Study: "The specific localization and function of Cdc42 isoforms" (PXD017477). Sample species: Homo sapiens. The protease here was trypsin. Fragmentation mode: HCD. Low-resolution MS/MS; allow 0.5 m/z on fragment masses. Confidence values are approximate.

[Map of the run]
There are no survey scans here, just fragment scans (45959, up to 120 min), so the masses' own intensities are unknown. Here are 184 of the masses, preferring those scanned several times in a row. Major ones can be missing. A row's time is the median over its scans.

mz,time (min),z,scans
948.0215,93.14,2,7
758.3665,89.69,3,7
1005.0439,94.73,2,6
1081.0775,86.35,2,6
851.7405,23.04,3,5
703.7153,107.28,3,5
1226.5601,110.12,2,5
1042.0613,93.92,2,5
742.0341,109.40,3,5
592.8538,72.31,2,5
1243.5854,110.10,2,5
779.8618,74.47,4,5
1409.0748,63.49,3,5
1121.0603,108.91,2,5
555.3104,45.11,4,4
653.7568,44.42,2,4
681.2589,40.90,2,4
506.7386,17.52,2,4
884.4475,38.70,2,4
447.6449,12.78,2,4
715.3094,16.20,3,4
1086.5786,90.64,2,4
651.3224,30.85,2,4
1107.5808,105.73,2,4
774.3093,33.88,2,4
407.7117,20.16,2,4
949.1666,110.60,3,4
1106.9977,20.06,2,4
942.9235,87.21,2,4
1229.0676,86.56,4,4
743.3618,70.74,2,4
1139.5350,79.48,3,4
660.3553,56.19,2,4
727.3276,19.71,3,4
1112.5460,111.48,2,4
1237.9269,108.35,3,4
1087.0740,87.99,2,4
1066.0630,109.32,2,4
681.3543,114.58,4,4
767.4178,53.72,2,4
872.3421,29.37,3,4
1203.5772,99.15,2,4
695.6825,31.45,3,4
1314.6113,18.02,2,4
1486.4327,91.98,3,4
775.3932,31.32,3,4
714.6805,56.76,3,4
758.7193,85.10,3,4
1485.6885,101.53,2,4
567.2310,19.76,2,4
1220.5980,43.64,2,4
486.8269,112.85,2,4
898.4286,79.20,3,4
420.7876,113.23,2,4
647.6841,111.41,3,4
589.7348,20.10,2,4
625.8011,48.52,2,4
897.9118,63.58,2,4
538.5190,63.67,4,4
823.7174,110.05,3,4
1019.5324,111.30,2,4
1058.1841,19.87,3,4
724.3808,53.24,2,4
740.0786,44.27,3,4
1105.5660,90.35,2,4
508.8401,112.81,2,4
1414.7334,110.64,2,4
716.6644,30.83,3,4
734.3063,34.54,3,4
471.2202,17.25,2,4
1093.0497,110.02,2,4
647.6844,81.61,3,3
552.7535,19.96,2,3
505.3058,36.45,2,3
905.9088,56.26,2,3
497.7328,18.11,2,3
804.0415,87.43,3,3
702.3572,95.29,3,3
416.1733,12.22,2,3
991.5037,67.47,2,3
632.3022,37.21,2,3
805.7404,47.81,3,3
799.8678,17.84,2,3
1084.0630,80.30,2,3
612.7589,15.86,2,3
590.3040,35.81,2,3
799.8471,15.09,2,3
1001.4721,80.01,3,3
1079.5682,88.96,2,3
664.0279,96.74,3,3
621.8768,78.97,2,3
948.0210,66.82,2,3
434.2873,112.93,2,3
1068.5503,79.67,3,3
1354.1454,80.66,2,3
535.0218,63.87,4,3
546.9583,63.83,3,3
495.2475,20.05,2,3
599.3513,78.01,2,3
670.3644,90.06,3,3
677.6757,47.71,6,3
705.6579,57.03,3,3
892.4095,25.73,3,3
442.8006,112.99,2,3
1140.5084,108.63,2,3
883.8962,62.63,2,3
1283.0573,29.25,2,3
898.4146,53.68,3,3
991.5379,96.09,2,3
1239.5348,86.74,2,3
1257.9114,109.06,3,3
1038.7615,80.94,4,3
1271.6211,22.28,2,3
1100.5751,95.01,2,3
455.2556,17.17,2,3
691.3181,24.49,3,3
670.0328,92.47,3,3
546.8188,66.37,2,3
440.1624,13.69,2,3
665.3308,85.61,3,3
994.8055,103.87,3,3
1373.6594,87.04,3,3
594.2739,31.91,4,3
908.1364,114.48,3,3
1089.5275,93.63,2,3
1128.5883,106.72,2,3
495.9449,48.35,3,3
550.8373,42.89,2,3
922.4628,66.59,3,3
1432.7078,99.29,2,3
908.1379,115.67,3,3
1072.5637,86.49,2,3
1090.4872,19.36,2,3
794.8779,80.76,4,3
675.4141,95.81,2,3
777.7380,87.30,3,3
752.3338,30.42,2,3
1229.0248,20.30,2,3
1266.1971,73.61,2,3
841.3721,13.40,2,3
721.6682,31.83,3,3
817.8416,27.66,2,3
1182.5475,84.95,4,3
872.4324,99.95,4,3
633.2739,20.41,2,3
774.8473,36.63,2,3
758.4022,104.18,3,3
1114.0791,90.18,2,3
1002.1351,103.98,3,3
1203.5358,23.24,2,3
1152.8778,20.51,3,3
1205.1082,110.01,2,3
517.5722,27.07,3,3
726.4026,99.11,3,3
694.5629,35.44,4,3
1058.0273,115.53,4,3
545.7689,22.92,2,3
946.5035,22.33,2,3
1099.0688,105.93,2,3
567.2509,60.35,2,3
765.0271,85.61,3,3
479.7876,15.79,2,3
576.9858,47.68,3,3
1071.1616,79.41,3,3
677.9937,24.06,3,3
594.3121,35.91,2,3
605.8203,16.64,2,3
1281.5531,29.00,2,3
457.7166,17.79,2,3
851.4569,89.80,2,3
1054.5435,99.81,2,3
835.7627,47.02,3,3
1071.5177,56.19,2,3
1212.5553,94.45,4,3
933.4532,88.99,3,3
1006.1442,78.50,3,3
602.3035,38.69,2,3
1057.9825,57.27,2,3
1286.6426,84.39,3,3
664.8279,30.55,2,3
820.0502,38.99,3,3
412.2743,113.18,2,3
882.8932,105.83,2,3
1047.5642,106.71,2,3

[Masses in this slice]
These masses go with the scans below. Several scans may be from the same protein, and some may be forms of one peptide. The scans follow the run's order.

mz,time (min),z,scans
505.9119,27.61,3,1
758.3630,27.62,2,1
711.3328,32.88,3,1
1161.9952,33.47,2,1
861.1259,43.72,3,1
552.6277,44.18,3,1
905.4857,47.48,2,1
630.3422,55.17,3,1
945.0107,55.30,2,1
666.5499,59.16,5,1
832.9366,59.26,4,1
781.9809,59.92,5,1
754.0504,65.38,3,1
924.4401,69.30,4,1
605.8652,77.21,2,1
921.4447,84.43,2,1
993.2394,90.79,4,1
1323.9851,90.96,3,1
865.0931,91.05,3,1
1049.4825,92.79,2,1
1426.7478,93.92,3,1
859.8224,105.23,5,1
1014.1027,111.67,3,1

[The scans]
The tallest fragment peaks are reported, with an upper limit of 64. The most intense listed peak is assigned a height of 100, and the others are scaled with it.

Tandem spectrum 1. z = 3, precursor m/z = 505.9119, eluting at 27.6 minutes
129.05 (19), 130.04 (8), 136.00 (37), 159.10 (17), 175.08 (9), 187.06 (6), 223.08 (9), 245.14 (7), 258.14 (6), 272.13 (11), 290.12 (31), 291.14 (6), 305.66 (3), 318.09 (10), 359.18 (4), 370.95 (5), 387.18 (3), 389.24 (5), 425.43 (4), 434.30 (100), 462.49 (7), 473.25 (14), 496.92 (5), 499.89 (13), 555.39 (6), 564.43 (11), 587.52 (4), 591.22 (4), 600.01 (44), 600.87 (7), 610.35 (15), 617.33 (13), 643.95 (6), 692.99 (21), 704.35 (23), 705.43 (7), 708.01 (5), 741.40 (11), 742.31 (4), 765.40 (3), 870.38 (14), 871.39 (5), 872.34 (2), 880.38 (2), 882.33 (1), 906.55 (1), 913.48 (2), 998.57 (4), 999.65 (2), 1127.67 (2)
Best candidate: MWAEKEMHNLAR 0.99
From: Serine/threonine-protein kinase RIO3 (RIOK3, O14730)
Explained peaks: immonium W 159.10 | y1+ 175.08 | a2+ 290.12 | y5++ 305.66 | b2+ 318.09 | y3+ 359.18 | b3+ 389.24 | y4+ 473.25 | y9-H2O++ 555.39 | y9++ 564.43 | y10++ 600.01 | y5+ 610.35 | y11++ 692.99 | y6+ 741.40 | y6+ isotope 742.31 | y7+ 870.38 | y7+ isotope 871.39 | y8+ 998.57 | y8+ isotope 999.65 | y9+ 1127.67

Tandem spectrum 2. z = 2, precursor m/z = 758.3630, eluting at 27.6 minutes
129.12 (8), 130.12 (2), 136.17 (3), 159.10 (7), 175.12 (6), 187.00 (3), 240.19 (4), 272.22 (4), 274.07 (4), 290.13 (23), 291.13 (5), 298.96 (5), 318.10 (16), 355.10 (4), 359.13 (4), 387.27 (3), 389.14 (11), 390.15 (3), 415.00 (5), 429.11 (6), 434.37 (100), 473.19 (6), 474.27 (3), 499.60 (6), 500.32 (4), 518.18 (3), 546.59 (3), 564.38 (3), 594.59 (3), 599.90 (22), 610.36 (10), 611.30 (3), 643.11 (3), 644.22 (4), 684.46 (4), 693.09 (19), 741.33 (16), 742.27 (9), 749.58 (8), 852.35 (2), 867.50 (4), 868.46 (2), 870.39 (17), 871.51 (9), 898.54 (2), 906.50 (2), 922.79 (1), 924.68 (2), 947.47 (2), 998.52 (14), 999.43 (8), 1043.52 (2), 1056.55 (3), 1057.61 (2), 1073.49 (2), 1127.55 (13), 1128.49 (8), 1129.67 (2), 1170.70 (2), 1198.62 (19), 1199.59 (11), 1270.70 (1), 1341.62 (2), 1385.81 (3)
The same neutral mass as scan 1, at another charge and at about the same time. Recurring here: that scan's y5+, y6+, y7+, y8+, y9+, y9++, y10++ and y11++.
Best candidate: MWAEKEMHNLAR 0.99
From: Serine/threonine-protein kinase RIO3 (RIOK3, O14730)
Explained peaks: immonium W 159.10 | y1+ 175.12 | a2+ 290.13 | b2+ 318.10 | y3+ 359.13 | b3+ 389.14 | b3+ isotope 390.15 | y4+ 473.19 | b4+ 518.18 | y9++ 564.38 | y10++ 599.90 | y5+ 610.36 | y5+ isotope 611.30 | y11++ 693.09 | y6+ 741.33 | y6+ isotope 742.27 | precursor-H2O++ 749.58 | y7-H2O+ 852.35 | y7+ 870.39 | y7+ isotope 871.51 | b7+ 906.50 | y8+ 998.52 | y8+ isotope 999.43 | b8+ 1043.52 | y9+ 1127.55 | y9+ isotope 1128.49 | y10+ 1198.62 | y10+ isotope 1199.59 | b11+ 1341.62

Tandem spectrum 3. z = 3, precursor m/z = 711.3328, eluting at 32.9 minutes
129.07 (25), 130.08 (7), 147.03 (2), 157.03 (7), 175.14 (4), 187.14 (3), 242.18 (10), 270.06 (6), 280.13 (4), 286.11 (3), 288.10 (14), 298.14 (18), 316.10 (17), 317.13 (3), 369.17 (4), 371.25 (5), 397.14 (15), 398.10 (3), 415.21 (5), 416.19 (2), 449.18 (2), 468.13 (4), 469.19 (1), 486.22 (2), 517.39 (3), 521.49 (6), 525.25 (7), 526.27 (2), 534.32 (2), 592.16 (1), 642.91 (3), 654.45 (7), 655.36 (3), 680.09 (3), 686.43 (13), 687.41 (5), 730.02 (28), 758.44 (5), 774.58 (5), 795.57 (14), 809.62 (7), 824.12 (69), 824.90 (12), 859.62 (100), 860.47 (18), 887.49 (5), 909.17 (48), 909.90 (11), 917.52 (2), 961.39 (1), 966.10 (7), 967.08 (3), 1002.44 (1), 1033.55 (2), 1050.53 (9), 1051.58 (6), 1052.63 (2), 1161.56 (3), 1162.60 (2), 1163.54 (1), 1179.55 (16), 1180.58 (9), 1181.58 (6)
Best candidate: KPVSASGKEMDWAQMACHR 0.90
From: Nonsense-mediated mRNA decay factor SMG5 (SMG5, Q9UPR3)
Explained peaks: y1+ 175.14 | b5++ 242.18 | y3-H2O+ 397.14 | y3+ 415.21 | y4-H2O+ 468.13 | y4-H2O+ isotope 469.19 | y4+ 486.22 | b14++ 758.44 | b15++ 824.12 | b16++ 859.62 | y8+ 1002.44

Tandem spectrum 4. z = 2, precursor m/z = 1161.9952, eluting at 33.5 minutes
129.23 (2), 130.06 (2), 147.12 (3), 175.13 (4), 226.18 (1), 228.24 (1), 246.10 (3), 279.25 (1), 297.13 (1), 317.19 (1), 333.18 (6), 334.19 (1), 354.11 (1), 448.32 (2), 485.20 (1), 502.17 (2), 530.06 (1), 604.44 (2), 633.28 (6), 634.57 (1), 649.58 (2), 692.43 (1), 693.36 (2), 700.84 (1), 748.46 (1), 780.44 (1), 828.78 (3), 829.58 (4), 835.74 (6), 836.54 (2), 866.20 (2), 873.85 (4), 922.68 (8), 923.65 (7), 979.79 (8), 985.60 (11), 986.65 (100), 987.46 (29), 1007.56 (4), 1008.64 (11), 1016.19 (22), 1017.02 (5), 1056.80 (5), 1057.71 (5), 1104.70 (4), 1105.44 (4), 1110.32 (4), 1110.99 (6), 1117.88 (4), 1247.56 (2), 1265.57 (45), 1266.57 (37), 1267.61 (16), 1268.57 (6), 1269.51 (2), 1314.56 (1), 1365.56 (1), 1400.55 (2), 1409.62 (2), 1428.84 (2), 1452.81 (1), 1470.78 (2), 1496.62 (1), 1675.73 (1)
Best candidate: unknown

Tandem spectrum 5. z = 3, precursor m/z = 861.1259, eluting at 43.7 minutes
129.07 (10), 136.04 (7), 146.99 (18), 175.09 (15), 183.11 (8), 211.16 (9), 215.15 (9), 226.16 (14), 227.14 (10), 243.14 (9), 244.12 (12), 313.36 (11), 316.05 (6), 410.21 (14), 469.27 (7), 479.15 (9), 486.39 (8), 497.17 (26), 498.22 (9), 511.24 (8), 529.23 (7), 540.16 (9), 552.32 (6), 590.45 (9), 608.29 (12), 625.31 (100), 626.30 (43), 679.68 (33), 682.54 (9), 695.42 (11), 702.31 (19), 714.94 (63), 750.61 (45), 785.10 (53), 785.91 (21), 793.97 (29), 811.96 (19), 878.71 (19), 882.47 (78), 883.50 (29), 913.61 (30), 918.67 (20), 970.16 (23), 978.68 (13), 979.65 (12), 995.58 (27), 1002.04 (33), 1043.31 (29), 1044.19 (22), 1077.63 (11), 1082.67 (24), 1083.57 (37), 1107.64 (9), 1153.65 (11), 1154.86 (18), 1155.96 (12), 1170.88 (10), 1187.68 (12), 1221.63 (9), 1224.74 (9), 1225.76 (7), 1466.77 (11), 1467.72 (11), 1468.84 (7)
Best candidate: GSQHSPTRPPVAAAAASLGSLPGPGAAR 0.90
From: Glucocorticoid-induced transcript 1 protein (GLCCI1, Q86VQ1)
Explained peaks: y1+ 175.09 | y7++ 313.36 | b4+ 410.21 | a5+ 469.27 | b5-H2O+ 479.15 | b5+ 497.17 | b5+ isotope 498.22 | y6-NH3+ 511.24 | y7-NH3+ or b12++ 608.29 | y7+ 625.31 | y7+ isotope 626.30 | b14++ 679.68 | b7+ 695.42 | b15++ 714.94 | b16++ 750.61 | b17-H2O++ 785.10 | b17++ 793.97 | y10+ 882.47 | y10+ isotope 883.50 | b20-H2O++ 913.61 | b21-H2O++ 970.16 | y11+ 995.58 | y23++ 1043.31 | y24-H2O++ 1077.63 | y12+ 1082.67 | y13+ 1153.65 | y14+ 1224.74 | y14+ isotope 1225.76

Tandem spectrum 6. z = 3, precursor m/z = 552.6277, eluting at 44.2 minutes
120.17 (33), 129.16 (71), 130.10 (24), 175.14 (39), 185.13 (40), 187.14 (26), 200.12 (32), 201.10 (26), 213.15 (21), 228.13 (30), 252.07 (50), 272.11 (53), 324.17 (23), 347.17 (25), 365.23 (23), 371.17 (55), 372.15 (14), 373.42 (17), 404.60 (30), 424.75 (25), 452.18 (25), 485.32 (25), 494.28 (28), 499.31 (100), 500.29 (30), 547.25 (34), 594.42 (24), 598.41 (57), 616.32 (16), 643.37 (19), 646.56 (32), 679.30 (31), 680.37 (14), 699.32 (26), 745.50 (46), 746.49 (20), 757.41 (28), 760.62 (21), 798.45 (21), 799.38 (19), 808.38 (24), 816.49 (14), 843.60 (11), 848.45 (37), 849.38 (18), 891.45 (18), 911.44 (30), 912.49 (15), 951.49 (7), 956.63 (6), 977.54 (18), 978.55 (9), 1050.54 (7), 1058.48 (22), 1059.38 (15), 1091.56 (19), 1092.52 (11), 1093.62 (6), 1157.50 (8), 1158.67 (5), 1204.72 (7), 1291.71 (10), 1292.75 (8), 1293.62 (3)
Best candidate: HNLSLNECFVKVPR 0.90
From: Forkhead box protein C1 (FOXC1, Q12948) (or a close relative)
Explained peaks: immonium F 120.17 | y1+ 175.14 | b2+ 252.07 | y2+ 272.11 | b3-H2O+ 347.17 | b3+ 365.23 | y3+ 371.17 | y3+ isotope 372.15 | y6++ 373.42 | b7++ 404.60 | y7++ 424.75 | b4+ 452.18 | y4+ 499.31 | y4+ isotope 500.29 | y5+ 598.41 | b11++ 643.37 | y11++ 646.56 | b6+ 679.30 | b6+ isotope 680.37 | y6+ 745.50 | y6+ isotope 746.49 | b7+ 808.38 | y7+ 848.45 | y7+ isotope 849.38 | b8+ 911.44 | b8+ isotope 912.49 | y8+ 977.54 | y8+ isotope 978.55 | b9+ 1058.48 | b9+ isotope 1059.38 | y9+ 1091.56 | y9+ isotope 1092.52 | b10+ 1157.50 | b10+ isotope 1158.67 | y10+ 1204.72 | y11+ 1291.71 | y11+ isotope 1292.75

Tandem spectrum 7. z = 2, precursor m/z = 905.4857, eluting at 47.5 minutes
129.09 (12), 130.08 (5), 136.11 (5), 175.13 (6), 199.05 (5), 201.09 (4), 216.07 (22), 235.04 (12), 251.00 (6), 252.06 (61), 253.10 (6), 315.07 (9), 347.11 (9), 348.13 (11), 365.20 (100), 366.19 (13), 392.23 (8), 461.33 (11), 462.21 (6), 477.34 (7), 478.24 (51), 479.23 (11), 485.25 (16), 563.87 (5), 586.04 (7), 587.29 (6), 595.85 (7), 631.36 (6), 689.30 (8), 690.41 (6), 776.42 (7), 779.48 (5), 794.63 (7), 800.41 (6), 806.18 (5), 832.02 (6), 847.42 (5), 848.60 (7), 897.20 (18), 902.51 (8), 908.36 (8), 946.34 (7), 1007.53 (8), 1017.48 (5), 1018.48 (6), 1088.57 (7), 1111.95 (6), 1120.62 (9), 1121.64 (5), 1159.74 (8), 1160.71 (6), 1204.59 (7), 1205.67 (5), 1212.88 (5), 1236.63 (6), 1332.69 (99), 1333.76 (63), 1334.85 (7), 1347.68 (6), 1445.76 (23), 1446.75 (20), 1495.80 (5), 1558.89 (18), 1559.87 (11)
Best candidate: NHLLPDIVTCVQSSRK 0.90
From: Cancer-related nucleoside-triphosphatase (NTPCR, Q9BSD7)
Explained peaks: y1-H2O+ 129.09 | b2-NH3+ 235.04 | b2+ 252.06 | b3-H2O+ 347.11 | b3-NH3+ 348.13 | b3+ 365.20 | b3+ isotope 366.19 | b4-NH3+ 461.33 | y4+ 477.34 | b4+ 478.24 | b4+ isotope 479.23 | b6+ 690.41 | y15++ 848.60 | b8+ 902.51 | y8+ 908.36 | y9+ 1007.53 | b10-H2O+ 1088.57 | y10+ 1120.62 | y10+ isotope 1121.64 | b11+ 1205.67 | y12+ 1332.69 | y13+ 1445.76 | y13+ isotope 1446.75 | y14+ 1558.89 | y14+ isotope 1559.87

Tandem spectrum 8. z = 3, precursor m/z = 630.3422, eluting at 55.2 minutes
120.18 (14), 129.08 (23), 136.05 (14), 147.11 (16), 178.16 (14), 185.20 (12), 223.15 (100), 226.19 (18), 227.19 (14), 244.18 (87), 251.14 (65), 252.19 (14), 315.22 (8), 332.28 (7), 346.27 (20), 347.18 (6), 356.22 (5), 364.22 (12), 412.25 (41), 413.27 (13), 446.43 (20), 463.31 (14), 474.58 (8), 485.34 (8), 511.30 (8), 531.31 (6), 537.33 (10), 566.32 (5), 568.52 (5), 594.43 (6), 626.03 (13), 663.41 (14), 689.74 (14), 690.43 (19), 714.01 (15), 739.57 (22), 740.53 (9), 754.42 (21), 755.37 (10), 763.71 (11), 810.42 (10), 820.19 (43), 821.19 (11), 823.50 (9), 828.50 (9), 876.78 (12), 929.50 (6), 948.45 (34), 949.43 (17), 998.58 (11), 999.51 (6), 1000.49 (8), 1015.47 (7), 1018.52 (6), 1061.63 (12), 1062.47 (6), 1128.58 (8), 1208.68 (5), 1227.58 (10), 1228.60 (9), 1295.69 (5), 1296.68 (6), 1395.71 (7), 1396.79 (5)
Best candidate: HILVMSFIGHDQVPAPK 0.99
From: Serine/threonine-protein kinase RIO3 (RIOK3, O14730)
Explained peaks: immonium F 120.18 | y1-H2O+ 129.08 | y1+ 147.11 | a2+ 223.15 | y2-H2O+ 226.19 | y2+ 244.18 | b2+ 251.14 | y3+ 315.22 | b3-H2O+ 346.27 | b3+ 364.22 | y4+ 412.25 | y4+ isotope 413.27 | y8++ 446.43 | b4+ 463.31 | y9++ 474.58 | y5+ 511.30 | y10++ 531.31 | a5+ 566.32 | b10++ 568.52 | b5+ 594.43 | b11++ 626.03 | b6-H2O+ 663.41 | b12++ 689.74 | y13++ 714.01 | b13++ 739.57 | y7+ 754.42 | y7+ isotope 755.37 | y14++ 763.71 | b7-H2O+ 810.42 | y15++ 820.19 | b15++ 823.50 | b7+ 828.50 | y16++ 876.78 | y9+ 948.45 | y9+ isotope 949.43 | b9+ 998.58 | b9+ isotope 999.51 | y10+ 1061.63 | y10+ isotope 1062.47 | y11+ 1208.68 | y12+ 1295.69

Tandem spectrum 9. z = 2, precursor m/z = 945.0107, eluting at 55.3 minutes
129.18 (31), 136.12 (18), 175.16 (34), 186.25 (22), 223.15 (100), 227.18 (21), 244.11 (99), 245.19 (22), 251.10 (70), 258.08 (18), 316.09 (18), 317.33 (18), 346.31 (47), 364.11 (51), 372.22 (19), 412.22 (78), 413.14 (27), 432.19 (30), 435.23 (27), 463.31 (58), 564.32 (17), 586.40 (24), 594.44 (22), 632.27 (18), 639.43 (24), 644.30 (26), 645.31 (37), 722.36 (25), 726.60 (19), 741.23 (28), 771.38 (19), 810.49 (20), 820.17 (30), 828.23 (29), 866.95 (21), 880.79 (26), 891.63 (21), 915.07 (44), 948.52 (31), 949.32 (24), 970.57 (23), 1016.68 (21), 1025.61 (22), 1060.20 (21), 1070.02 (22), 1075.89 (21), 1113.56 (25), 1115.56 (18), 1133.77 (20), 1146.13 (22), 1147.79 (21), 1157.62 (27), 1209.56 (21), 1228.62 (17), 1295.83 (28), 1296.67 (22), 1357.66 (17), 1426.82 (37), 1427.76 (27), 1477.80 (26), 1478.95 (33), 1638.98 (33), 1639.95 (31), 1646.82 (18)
The same neutral mass as scan 8, at another charge and at about the same time. Shared peaks include that scan's b4+, b5+, b7+, y2+, y4+, y9+, y12+ and y15++.
Best candidate: HILVMSFIGHDQVPAPK 0.99
From: Serine/threonine-protein kinase RIO3 (RIOK3, O14730)
Explained peaks: y1-H2O+ 129.18 | a2+ 223.15 | y2-NH3+ 227.18 | y2+ 244.11 | b2+ 251.10 | b3-H2O+ 346.31 | b3+ 364.11 | y4+ 412.22 | y4+ isotope 413.14 | a4+ 435.23 | b4+ 463.31 | b5+ 594.44 | y6+ 639.43 | b7-H2O+ 810.49 | y15++ 820.17 | b7+ 828.23 | y8+ 891.63 | y9+ 948.52 | a9+ 970.57 | y12+ 1295.83 | y12+ isotope 1296.67 | y13+ 1426.82 | y13+ isotope 1427.76 | b13+ 1477.80 | y15+ 1638.98 | y15+ isotope 1639.95

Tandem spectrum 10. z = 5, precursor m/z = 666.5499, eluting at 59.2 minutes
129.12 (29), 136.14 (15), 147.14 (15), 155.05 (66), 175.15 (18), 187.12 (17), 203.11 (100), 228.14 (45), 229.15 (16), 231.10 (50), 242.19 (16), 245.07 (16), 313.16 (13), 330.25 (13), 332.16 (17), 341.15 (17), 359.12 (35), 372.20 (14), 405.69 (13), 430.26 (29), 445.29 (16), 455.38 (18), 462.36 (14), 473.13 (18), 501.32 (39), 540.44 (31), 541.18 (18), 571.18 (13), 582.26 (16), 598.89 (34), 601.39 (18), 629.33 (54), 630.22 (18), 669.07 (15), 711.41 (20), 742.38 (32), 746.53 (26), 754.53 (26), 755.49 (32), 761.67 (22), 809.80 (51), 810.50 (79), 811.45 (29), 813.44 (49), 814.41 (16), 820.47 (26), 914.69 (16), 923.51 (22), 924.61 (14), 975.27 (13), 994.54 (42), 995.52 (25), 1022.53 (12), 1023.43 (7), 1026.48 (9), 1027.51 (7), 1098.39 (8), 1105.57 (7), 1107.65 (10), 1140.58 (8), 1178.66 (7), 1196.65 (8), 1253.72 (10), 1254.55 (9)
Best candidate: VMVQINTSGEESKHGLPPSETIAIVEHINAK 0.99
From: Pyridoxal phosphate homeostasis protein (PLPBP, O94903)
Explained peaks: y1-H2O+ 129.12 | y1+ 147.14 | a2+ 203.11 | b2+ 231.10 | b3+ 330.25 | y3+ 332.16 | y7++ 405.69 | a4+ 430.26 | y4+ 445.29 | y8++ 462.36 | y15+++ 540.44 | b5+ or b16+++ 571.18 | y5+ 582.26 | y6+ 711.41 | y15++ 809.80 | y7+ 810.50 | y7+ isotope 811.45 | y8+ 923.51 | y8+ isotope 924.61 | y9+ 994.54 | y9+ isotope 995.52 | y10+ 1107.65

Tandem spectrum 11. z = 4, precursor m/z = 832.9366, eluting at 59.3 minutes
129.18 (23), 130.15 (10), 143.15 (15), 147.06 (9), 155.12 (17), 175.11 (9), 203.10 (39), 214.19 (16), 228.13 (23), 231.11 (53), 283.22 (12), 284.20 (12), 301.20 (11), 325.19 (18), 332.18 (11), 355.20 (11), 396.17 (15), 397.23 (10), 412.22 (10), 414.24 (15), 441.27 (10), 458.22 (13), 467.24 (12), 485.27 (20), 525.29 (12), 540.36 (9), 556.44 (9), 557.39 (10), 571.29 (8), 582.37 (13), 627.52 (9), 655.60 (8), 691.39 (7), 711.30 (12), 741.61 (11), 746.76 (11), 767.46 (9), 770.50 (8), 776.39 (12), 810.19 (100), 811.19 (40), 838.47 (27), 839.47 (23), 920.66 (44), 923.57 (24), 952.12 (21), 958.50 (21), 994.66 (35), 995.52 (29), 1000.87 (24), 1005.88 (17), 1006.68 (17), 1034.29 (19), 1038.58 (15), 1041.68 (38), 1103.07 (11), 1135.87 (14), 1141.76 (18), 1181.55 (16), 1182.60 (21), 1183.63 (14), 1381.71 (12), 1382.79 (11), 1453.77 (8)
The same neutral mass as scan 10, in a different charge state and at about the same time. Recurring here: scan 10's b2+, y1+, y3+, y5+, y6+, y8+, y9+ and y15++.
Best candidate: VMVQINTSGEESKHGLPPSETIAIVEHINAK 0.98
From: Pyridoxal phosphate homeostasis protein (PLPBP, O94903)
Explained peaks: y1-H2O+ 129.18 | y1+ 147.06 | a2+ 203.10 | b2+ 231.11 | y3+ 332.18 | b4-NH3+ 441.27 | b4+ 458.22 | b5+ 571.29 | y5+ 582.37 | y6+ 711.30 | b21+++ 741.61 | y15++ 810.19 | y8+ 923.57 | y9+ 994.66 | y9+ isotope 995.52 | y28+++ 1000.87 | b10-H2O+ 1041.68 | y21++ 1135.87

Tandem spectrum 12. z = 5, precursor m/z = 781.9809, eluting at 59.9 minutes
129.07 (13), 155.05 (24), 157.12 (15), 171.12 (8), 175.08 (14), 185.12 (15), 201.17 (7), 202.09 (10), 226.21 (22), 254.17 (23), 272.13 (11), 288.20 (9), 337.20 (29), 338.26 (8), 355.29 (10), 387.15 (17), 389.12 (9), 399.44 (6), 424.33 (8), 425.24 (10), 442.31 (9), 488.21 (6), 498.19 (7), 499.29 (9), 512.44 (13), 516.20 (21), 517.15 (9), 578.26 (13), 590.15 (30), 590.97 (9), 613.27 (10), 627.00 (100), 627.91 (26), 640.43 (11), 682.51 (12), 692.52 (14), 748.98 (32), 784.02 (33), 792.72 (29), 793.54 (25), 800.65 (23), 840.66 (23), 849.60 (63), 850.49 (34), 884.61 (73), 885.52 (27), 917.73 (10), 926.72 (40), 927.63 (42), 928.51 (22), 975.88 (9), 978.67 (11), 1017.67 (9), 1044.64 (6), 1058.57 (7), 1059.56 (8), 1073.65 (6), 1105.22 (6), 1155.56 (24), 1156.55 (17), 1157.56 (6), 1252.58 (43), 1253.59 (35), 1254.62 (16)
Best candidate: NSPVT(+79.97)KTPPRDLPTIPGVTSPSSDEPPMEASQSHLR 0.50 / NS(+79.97)PVTKTPPRDLPTIPGVTSPSSDEPPMEASQSHLR 0.20 / NSPVTKT(+79.97)PPRDLPTIPGVTSPSSDEPPMEASQSHLR 0.20
The site of the modification is ambiguous.
From: Eukaryotic translation initiation factor 4E-binding protein 1 (EIF4EBP1, Q13541)
Explained peaks, taking the likeliest candidate: y1-H2O+ 157.12 | y1+ 175.08 | b2-NH3+ 185.12 | b2+ 202.09 | y2+ 288.20 | y3+ 425.24 | y4+ 512.44 | y10++ 578.26 | y11++ 627.00 | y5+ 640.43 | y13++ 748.98 | b15-H3PO4++ 800.65 | b15++ 849.60 | y16++ 884.61 | b17++ 926.72 | y8+ 927.63 | y8+ isotope 928.51 | b18++ 975.88 | y18++ 978.67 | b19-H2O++ 1017.67 | y9+ 1058.57 | y21++ 1105.22 | y10+ 1155.56 | y10+ isotope 1156.55 | y11+ 1252.58 | y11+ isotope 1253.59

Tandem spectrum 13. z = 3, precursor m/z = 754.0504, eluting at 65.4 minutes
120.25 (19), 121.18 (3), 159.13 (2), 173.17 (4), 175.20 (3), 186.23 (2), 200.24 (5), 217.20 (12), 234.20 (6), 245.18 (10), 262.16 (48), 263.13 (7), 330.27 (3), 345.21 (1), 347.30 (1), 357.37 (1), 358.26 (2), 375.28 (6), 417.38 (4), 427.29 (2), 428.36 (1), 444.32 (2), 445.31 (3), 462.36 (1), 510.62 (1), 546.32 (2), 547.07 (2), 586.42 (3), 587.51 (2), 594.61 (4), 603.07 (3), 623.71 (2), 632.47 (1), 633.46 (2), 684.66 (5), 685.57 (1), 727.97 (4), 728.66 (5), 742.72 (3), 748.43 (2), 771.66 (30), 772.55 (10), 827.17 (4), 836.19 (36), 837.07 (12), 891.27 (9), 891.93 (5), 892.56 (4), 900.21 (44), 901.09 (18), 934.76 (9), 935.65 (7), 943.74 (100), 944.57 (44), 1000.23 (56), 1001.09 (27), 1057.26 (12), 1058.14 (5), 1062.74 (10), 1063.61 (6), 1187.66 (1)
Best candidate: unidentified

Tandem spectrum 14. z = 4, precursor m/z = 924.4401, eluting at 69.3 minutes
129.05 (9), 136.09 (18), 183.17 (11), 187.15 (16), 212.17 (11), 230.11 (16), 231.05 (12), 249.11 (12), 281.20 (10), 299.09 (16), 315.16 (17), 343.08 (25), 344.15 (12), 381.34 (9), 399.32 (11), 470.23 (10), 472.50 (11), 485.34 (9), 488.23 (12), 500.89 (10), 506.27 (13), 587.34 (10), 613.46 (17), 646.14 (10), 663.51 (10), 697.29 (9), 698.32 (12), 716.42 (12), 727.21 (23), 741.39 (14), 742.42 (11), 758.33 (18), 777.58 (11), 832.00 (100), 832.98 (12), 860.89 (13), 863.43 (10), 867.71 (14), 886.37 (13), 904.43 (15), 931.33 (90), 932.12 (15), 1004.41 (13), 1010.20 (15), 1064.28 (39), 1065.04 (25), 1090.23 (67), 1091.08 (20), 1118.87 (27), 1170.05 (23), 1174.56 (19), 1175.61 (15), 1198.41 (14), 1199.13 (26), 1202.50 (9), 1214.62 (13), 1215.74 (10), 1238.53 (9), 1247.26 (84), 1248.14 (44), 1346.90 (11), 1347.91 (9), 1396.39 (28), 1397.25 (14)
Best candidate: FTLGSPLTSPGGSPGGCPGEETWHQQYGLGHSLSPR 0.90
From: Nuclear factor of activated T-cells, cytoplasmic 3 (NFATC3, Q12968)
Explained peaks: immonium Y 136.09 | b2+ 249.11 | y4+ 472.50 | b5-H2O+ 488.23 | b5+ 506.27 | b7-H2O+ 698.32 | b7+ 716.42 | y19+++ 727.21 | y23+++ 832.00 | y24+++ 860.89 | b9-H2O+ 886.37 | b9+ 904.43 | y27+++ 931.33 | y31+++ 1064.28 | y19++ 1090.23 | y21++ 1170.05 | b35+++ or a13+ 1174.56 | y22++ 1198.41 | b13+ 1202.50 | y11+ 1214.62 | y11+ isotope 1215.74 | y23++ 1247.26 | y27++ 1396.39

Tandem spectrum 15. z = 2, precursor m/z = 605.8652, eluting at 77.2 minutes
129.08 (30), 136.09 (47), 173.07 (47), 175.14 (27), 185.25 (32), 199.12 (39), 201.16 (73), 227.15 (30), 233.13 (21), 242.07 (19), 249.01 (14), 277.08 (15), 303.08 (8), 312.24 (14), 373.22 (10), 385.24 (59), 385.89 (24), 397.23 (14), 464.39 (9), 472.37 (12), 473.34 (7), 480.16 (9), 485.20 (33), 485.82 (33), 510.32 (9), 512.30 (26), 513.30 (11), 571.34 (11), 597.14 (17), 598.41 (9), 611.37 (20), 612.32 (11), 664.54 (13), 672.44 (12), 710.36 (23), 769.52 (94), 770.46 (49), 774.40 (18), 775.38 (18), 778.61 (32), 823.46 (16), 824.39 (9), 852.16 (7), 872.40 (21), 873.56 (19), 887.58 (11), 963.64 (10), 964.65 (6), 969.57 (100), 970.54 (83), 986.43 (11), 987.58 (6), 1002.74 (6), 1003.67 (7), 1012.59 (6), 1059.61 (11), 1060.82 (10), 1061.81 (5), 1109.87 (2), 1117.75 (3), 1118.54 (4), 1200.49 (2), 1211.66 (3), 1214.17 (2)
Best candidate: AGIPCPTVVLLK 0.90
From: Serine/threonine-protein kinase RIO3 (RIOK3, O14730)
Explained peaks: b2+ 129.08 | b3+ 242.07 | y3+ 373.22 | y7++ 385.24 | y4+ 472.37 | y9++ 485.20 | y5+ 571.34 | precursor-H2O++ 597.14 | y6+ 672.44 | y7+ 769.52 | y7+ isotope 770.46 | y8+ 872.40 | y9+ 969.57

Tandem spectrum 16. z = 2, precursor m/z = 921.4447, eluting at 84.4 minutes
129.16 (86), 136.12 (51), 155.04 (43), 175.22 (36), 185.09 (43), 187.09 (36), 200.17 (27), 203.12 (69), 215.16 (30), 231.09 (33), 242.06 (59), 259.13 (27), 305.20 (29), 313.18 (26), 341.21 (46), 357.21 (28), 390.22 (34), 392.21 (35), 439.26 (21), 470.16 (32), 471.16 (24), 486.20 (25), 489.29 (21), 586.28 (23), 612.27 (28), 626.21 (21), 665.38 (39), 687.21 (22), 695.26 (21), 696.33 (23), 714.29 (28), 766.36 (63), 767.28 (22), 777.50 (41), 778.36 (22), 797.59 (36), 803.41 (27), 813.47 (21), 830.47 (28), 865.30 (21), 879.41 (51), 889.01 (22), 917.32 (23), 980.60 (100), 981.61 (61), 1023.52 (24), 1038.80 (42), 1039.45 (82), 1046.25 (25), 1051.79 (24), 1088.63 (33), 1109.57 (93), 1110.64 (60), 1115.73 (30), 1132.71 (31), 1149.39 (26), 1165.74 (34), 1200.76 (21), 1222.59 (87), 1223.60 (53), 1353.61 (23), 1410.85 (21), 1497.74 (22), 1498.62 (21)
Best candidate: MVNSGMLETITGCISTGK 0.90
From: Serine/threonine-protein kinase RIO3 (RIOK3, O14730)
Explained peaks: y1-H2O+ 129.16 | a2+ 203.12 | b2+ 231.09 | y3+ 305.20 | y4+ 392.21 | b5+ 489.29 | y12++ 612.27 | y7+ 665.38 | y8+ 766.36 | y8+ isotope 767.28 | y9+ 879.41 | y10+ 980.60 | y10+ isotope 981.61 | y11+ 1109.57 | y11+ isotope 1110.64 | y12+ 1222.59 | y12+ isotope 1223.60 | y13+ 1353.61 | y14+ 1410.85 | y15+ 1497.74 | y15+ isotope 1498.62

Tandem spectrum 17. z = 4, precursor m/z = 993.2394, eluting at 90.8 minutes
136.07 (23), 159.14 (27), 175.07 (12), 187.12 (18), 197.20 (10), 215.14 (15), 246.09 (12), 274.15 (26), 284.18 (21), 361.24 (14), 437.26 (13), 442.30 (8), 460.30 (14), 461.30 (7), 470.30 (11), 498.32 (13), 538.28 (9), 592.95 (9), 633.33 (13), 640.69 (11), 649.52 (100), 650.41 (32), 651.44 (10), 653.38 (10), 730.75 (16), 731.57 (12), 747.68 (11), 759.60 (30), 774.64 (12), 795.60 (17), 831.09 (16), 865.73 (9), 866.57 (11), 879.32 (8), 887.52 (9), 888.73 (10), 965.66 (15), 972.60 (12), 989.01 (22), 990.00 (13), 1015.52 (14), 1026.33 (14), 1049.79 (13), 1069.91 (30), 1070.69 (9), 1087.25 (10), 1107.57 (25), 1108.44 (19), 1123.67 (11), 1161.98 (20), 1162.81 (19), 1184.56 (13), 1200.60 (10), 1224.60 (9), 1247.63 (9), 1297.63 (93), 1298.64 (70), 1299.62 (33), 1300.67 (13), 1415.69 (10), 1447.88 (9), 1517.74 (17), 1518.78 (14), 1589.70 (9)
Best candidate: LTSWYLNQAGGDLGHLASAAAAAAAAGYPGQQQNFHSVR 0.99
From: Forkhead box protein C1 (FOXC1, Q12948)
Explained peaks: immonium Y 136.07 | immonium W 159.14 | y1+ 175.07 | a2+ 187.12 | b2-H2O+ 197.20 | b2+ 215.14 | y2+ 274.15 | b3-H2O+ 284.18 | y3+ 361.24 | a4+ 460.30 | b4-H2O+ 470.30 | y4+ 498.32 | b5-H2O+ 633.33 | y11++ 649.52 | y13++ 759.60 | y7+ 887.52 | y19++ 972.60 | y8+ 1015.52 | b21++ 1049.79 | y33+++ 1069.91 | y22++ 1087.25 | y34+++ 1107.57 | y10+ 1200.60 | y25++ 1247.63 | y11+ 1297.63 | y11+ isotope 1298.64 | y13+ 1517.74 | y13+ isotope 1518.78

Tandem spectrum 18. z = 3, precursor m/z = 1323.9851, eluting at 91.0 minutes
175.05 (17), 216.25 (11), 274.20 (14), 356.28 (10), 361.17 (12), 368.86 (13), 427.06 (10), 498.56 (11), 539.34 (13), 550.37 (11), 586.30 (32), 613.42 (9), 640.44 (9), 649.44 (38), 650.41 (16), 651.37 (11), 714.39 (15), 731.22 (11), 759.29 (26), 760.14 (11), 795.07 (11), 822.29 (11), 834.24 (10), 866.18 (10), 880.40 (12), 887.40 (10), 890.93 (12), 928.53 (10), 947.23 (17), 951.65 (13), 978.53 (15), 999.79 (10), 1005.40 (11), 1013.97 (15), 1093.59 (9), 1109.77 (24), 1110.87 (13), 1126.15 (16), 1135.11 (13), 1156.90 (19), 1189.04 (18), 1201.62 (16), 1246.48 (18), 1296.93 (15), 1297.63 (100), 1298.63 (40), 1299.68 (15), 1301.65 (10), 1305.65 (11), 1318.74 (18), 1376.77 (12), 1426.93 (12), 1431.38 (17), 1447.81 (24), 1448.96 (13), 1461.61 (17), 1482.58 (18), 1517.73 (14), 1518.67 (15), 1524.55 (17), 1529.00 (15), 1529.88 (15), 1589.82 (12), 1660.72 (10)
Same neutral mass as scan 17, in a different charge state and at about the same time. Recurring here: that scan's y1+, y2+, y3+, y7+, y11+, y11++ and y13+.
Best candidate: LTSWYLNQAGGDLGHLASAAAAAAAAGYPGQQQNFHSVR 0.90
From: Forkhead box protein C1 (FOXC1, Q12948)
Explained peaks: y1+ 175.05 | y2+ 274.20 | y3+ 361.17 | y11++ 649.44 | y6+ 759.29 | y6+ isotope 760.14 | y14++ 795.07 | y7+ 887.40 | b19++ or a8+ 978.53 | b20++ 1013.97 | y11+ 1297.63 | y11+ isotope 1298.63 | b29-H2O++ 1376.77 | y31++ 1482.58 | y13+ 1517.73 | y13+ isotope 1518.67 | y34++ 1660.72

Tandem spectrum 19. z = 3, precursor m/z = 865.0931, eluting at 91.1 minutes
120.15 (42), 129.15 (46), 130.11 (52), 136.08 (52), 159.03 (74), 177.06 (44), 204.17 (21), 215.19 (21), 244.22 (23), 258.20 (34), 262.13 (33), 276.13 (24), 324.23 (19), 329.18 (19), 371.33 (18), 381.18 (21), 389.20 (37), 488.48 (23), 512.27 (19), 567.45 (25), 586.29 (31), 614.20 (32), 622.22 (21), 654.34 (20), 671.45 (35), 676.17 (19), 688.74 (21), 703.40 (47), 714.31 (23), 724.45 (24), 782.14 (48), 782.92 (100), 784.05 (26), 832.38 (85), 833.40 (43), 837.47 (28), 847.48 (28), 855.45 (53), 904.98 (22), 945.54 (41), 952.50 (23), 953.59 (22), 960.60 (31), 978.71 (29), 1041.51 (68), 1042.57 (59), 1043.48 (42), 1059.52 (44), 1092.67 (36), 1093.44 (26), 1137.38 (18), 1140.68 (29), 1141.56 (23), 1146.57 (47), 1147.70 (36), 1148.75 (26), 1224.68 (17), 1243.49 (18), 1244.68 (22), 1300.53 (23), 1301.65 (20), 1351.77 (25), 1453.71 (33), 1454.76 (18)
Best candidate: KAEGDLGPSWVCGFSNLESQVLEK 0.90
From: Tubulin-specific chaperone C (TBCC, Q15814)
Explained peaks: immonium F 120.15 | y1-H2O+ 129.15 | y1-NH3+ 130.11 | immonium W 159.03 | y2-H2O+ 258.20 | y2+ 276.13 | b3+ 329.18 | y3-H2O+ 371.33 | y3+ 389.20 | y4+ 488.48 | b6+ 614.20 | b12++ 622.22 | b7-NH3+ 654.34 | b7+ 671.45 | y12++ 676.17 | y6+ 703.40 | b14++ 724.45 | y7+ 832.38 | y7+ isotope 833.40 | b9-H2O+ 837.47 | b9+ 855.45 | y8+ 945.54 | b10+ 1041.51 | y9+ 1059.52 | b11+ 1140.68 | b11+ isotope 1141.56 | y10+ 1146.57 | y10+ isotope 1147.70 | b12+ 1243.49 | b13+ 1300.53 | b13+ isotope 1301.65 | y13+ 1453.71 | y13+ isotope 1454.76

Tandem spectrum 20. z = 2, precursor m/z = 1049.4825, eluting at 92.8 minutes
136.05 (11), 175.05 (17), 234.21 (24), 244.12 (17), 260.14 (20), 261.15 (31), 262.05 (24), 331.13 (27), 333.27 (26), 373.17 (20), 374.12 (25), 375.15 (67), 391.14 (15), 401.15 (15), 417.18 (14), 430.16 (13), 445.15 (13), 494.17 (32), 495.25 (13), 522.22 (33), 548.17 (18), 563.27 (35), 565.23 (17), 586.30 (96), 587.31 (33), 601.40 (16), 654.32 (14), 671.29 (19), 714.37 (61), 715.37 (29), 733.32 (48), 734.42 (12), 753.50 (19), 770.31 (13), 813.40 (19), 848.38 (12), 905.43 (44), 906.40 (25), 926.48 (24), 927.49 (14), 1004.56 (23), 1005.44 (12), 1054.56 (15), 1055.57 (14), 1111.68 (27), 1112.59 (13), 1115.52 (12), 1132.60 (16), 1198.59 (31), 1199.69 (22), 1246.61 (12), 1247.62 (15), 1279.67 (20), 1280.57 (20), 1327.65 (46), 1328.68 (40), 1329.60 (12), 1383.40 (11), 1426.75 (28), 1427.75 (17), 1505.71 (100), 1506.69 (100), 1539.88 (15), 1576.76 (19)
Best candidate: MENFAPEFQVGDGIGMDLK 0.95
From: Serine/threonine-protein kinase RIO3 (RIOK3, O14730)
Explained peaks: y2+ 260.14 | b2+ 261.15 | b3+ or y3+ 375.15 | a4+ 494.17 | b4+ 522.22 | y5+ 563.27 | a5+ 565.23 | y7+ 733.32 | y7+ isotope 734.42 | y14++ 753.50 | y8+ 848.38 | y9+ 905.43 | y9+ isotope 906.40 | y10+ 1004.56 | y10+ isotope 1005.44 | y11-NH3+ 1115.52 | y11+ 1132.60 | y12+ 1279.67 | y12+ isotope 1280.57 | y14+ 1505.71 | y14+ isotope 1506.69 | y15+ 1576.76

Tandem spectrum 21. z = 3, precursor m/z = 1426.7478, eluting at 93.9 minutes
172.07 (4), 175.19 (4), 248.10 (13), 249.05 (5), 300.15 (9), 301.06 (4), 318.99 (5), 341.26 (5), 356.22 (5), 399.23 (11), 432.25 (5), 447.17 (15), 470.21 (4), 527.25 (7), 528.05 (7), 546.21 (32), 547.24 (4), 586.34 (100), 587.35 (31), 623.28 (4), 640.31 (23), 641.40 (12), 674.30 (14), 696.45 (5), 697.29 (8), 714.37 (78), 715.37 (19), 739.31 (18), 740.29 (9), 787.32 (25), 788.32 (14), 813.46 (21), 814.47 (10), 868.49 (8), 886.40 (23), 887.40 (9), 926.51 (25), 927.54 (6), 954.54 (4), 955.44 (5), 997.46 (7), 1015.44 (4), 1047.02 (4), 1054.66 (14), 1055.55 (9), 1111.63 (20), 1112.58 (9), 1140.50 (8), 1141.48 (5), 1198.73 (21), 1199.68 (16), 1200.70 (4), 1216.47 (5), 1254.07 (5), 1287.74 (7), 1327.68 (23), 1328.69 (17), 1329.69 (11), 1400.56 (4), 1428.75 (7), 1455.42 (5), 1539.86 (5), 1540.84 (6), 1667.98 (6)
Best candidate: not identified

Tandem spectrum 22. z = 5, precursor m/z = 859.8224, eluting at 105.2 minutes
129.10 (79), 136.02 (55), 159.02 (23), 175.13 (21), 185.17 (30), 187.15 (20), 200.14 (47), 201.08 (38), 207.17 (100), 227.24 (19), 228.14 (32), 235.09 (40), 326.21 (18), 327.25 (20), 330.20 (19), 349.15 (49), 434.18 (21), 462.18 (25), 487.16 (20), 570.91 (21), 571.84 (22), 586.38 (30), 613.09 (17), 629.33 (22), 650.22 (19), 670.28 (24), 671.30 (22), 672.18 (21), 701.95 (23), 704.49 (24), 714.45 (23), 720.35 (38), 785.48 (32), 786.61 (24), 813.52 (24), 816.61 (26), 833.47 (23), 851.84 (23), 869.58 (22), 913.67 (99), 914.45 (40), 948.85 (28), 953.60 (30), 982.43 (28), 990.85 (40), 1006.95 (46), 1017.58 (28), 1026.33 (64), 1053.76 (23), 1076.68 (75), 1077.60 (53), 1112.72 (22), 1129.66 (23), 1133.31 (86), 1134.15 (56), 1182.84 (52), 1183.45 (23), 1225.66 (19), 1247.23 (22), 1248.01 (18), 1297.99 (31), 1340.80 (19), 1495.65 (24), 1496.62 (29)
Best candidate: SFNIVDIKPANMEELTEVITAAEFHPHQCNVFVYSSSK 0.90
From: Serine/threonine-protein phosphatase 2A 55 kDa regulatory subunit B delta isoform (PPP2R2D, Q66LE6)
Explained peaks: y1-H2O+ 129.10 | immonium Y 136.02 | b3++ 175.13 | a2+ 207.17 | b2+ 235.09 | b3+ 349.15 | a4+ 434.18 | b4+ 462.18 | y6+ 670.28 | b15++ 851.84 | y19++ 1076.68 | y20++ or y10+ 1133.31 | y21++ 1182.84 | y22++ 1247.23 | y23++ 1297.99 | y13+ 1495.65

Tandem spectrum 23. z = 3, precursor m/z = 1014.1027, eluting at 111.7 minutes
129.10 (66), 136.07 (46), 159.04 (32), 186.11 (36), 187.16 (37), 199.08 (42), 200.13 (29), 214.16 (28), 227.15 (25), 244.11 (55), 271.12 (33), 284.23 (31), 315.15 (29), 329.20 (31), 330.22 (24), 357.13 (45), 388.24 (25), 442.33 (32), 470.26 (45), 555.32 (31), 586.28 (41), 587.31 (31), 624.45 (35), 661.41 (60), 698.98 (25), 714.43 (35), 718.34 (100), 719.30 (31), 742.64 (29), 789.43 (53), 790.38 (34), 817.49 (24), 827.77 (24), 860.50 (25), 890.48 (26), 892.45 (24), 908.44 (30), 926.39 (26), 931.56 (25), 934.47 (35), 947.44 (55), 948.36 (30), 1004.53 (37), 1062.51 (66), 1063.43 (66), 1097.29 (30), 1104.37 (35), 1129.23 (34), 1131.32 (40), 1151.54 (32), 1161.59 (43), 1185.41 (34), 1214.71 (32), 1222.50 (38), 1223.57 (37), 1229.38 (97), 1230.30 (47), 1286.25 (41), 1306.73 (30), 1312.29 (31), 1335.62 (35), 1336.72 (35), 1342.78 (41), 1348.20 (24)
Best candidate: no peptide assigned

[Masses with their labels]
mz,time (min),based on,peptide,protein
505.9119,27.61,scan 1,MWAEKEMHNLAR,RIOK3
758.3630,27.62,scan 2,MWAEKEMHNLAR,RIOK3
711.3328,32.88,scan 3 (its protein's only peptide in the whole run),KPVSASGKEMDWAQMACHR,SMG5 (rests on one peptide)
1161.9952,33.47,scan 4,unlabelled,-
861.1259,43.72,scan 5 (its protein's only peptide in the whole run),GSQHSPTRPPVAAAAASLGSLPGPGAAR,GLCCI1 (rests on one peptide)
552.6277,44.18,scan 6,HNLSLNECFVKVPR,FOXC1 (or a close relative)
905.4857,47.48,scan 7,NHLLPDIVTCVQSSRK,NTPCR
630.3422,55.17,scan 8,HILVMSFIGHDQVPAPK,RIOK3
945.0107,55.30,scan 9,HILVMSFIGHDQVPAPK,RIOK3
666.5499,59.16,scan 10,VMVQINTSGEESKHGLPPSETIAIVEHINAK,PLPBP
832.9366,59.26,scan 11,VMVQINTSGEESKHGLPPSETIAIVEHINAK,PLPBP
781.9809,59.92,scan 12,NSPVT(+79.97)KTPPRDLPTIPGVTSPSSDEPPMEASQSHLR (site uncertain),EIF4EBP1
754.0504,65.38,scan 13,unlabelled,-
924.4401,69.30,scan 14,FTLGSPLTSPGGSPGGCPGEETWHQQYGLGHSLSPR,NFATC3
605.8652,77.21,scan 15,AGIPCPTVVLLK,RIOK3
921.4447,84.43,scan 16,MVNSGMLETITGCISTGK,RIOK3
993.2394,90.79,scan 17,LTSWYLNQAGGDLGHLASAAAAAAAAGYPGQQQNFHSVR,FOXC1
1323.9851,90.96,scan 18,LTSWYLNQAGGDLGHLASAAAAAAAAGYPGQQQNFHSVR,FOXC1
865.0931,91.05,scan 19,KAEGDLGPSWVCGFSNLESQVLEK,TBCC
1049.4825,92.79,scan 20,MENFAPEFQVGDGIGMDLK,RIOK3
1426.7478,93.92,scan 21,unlabelled,-
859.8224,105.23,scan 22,SFNIVDIKPANMEELTEVITAAEFHPHQCNVFVYSSSK,PPP2R2D
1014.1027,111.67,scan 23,unlabelled,-

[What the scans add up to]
- Scans 1, 2, 8, 9, 15, 16 and 20: 5 peptides of Serine/threonine-protein kinase RIO3 (RIOK3, O14730). These scans cover residues 179-197, 244-261, 327-338, 342-353 and 355-371 of its 519 residues.
- Scans 6, 17 and 18: 2 peptides of Forkhead box protein C1 (FOXC1, Q12948). These scans cover residues 128-141 and 470-508 of its 553 residues. 1 of the peptides could also come from a close relative.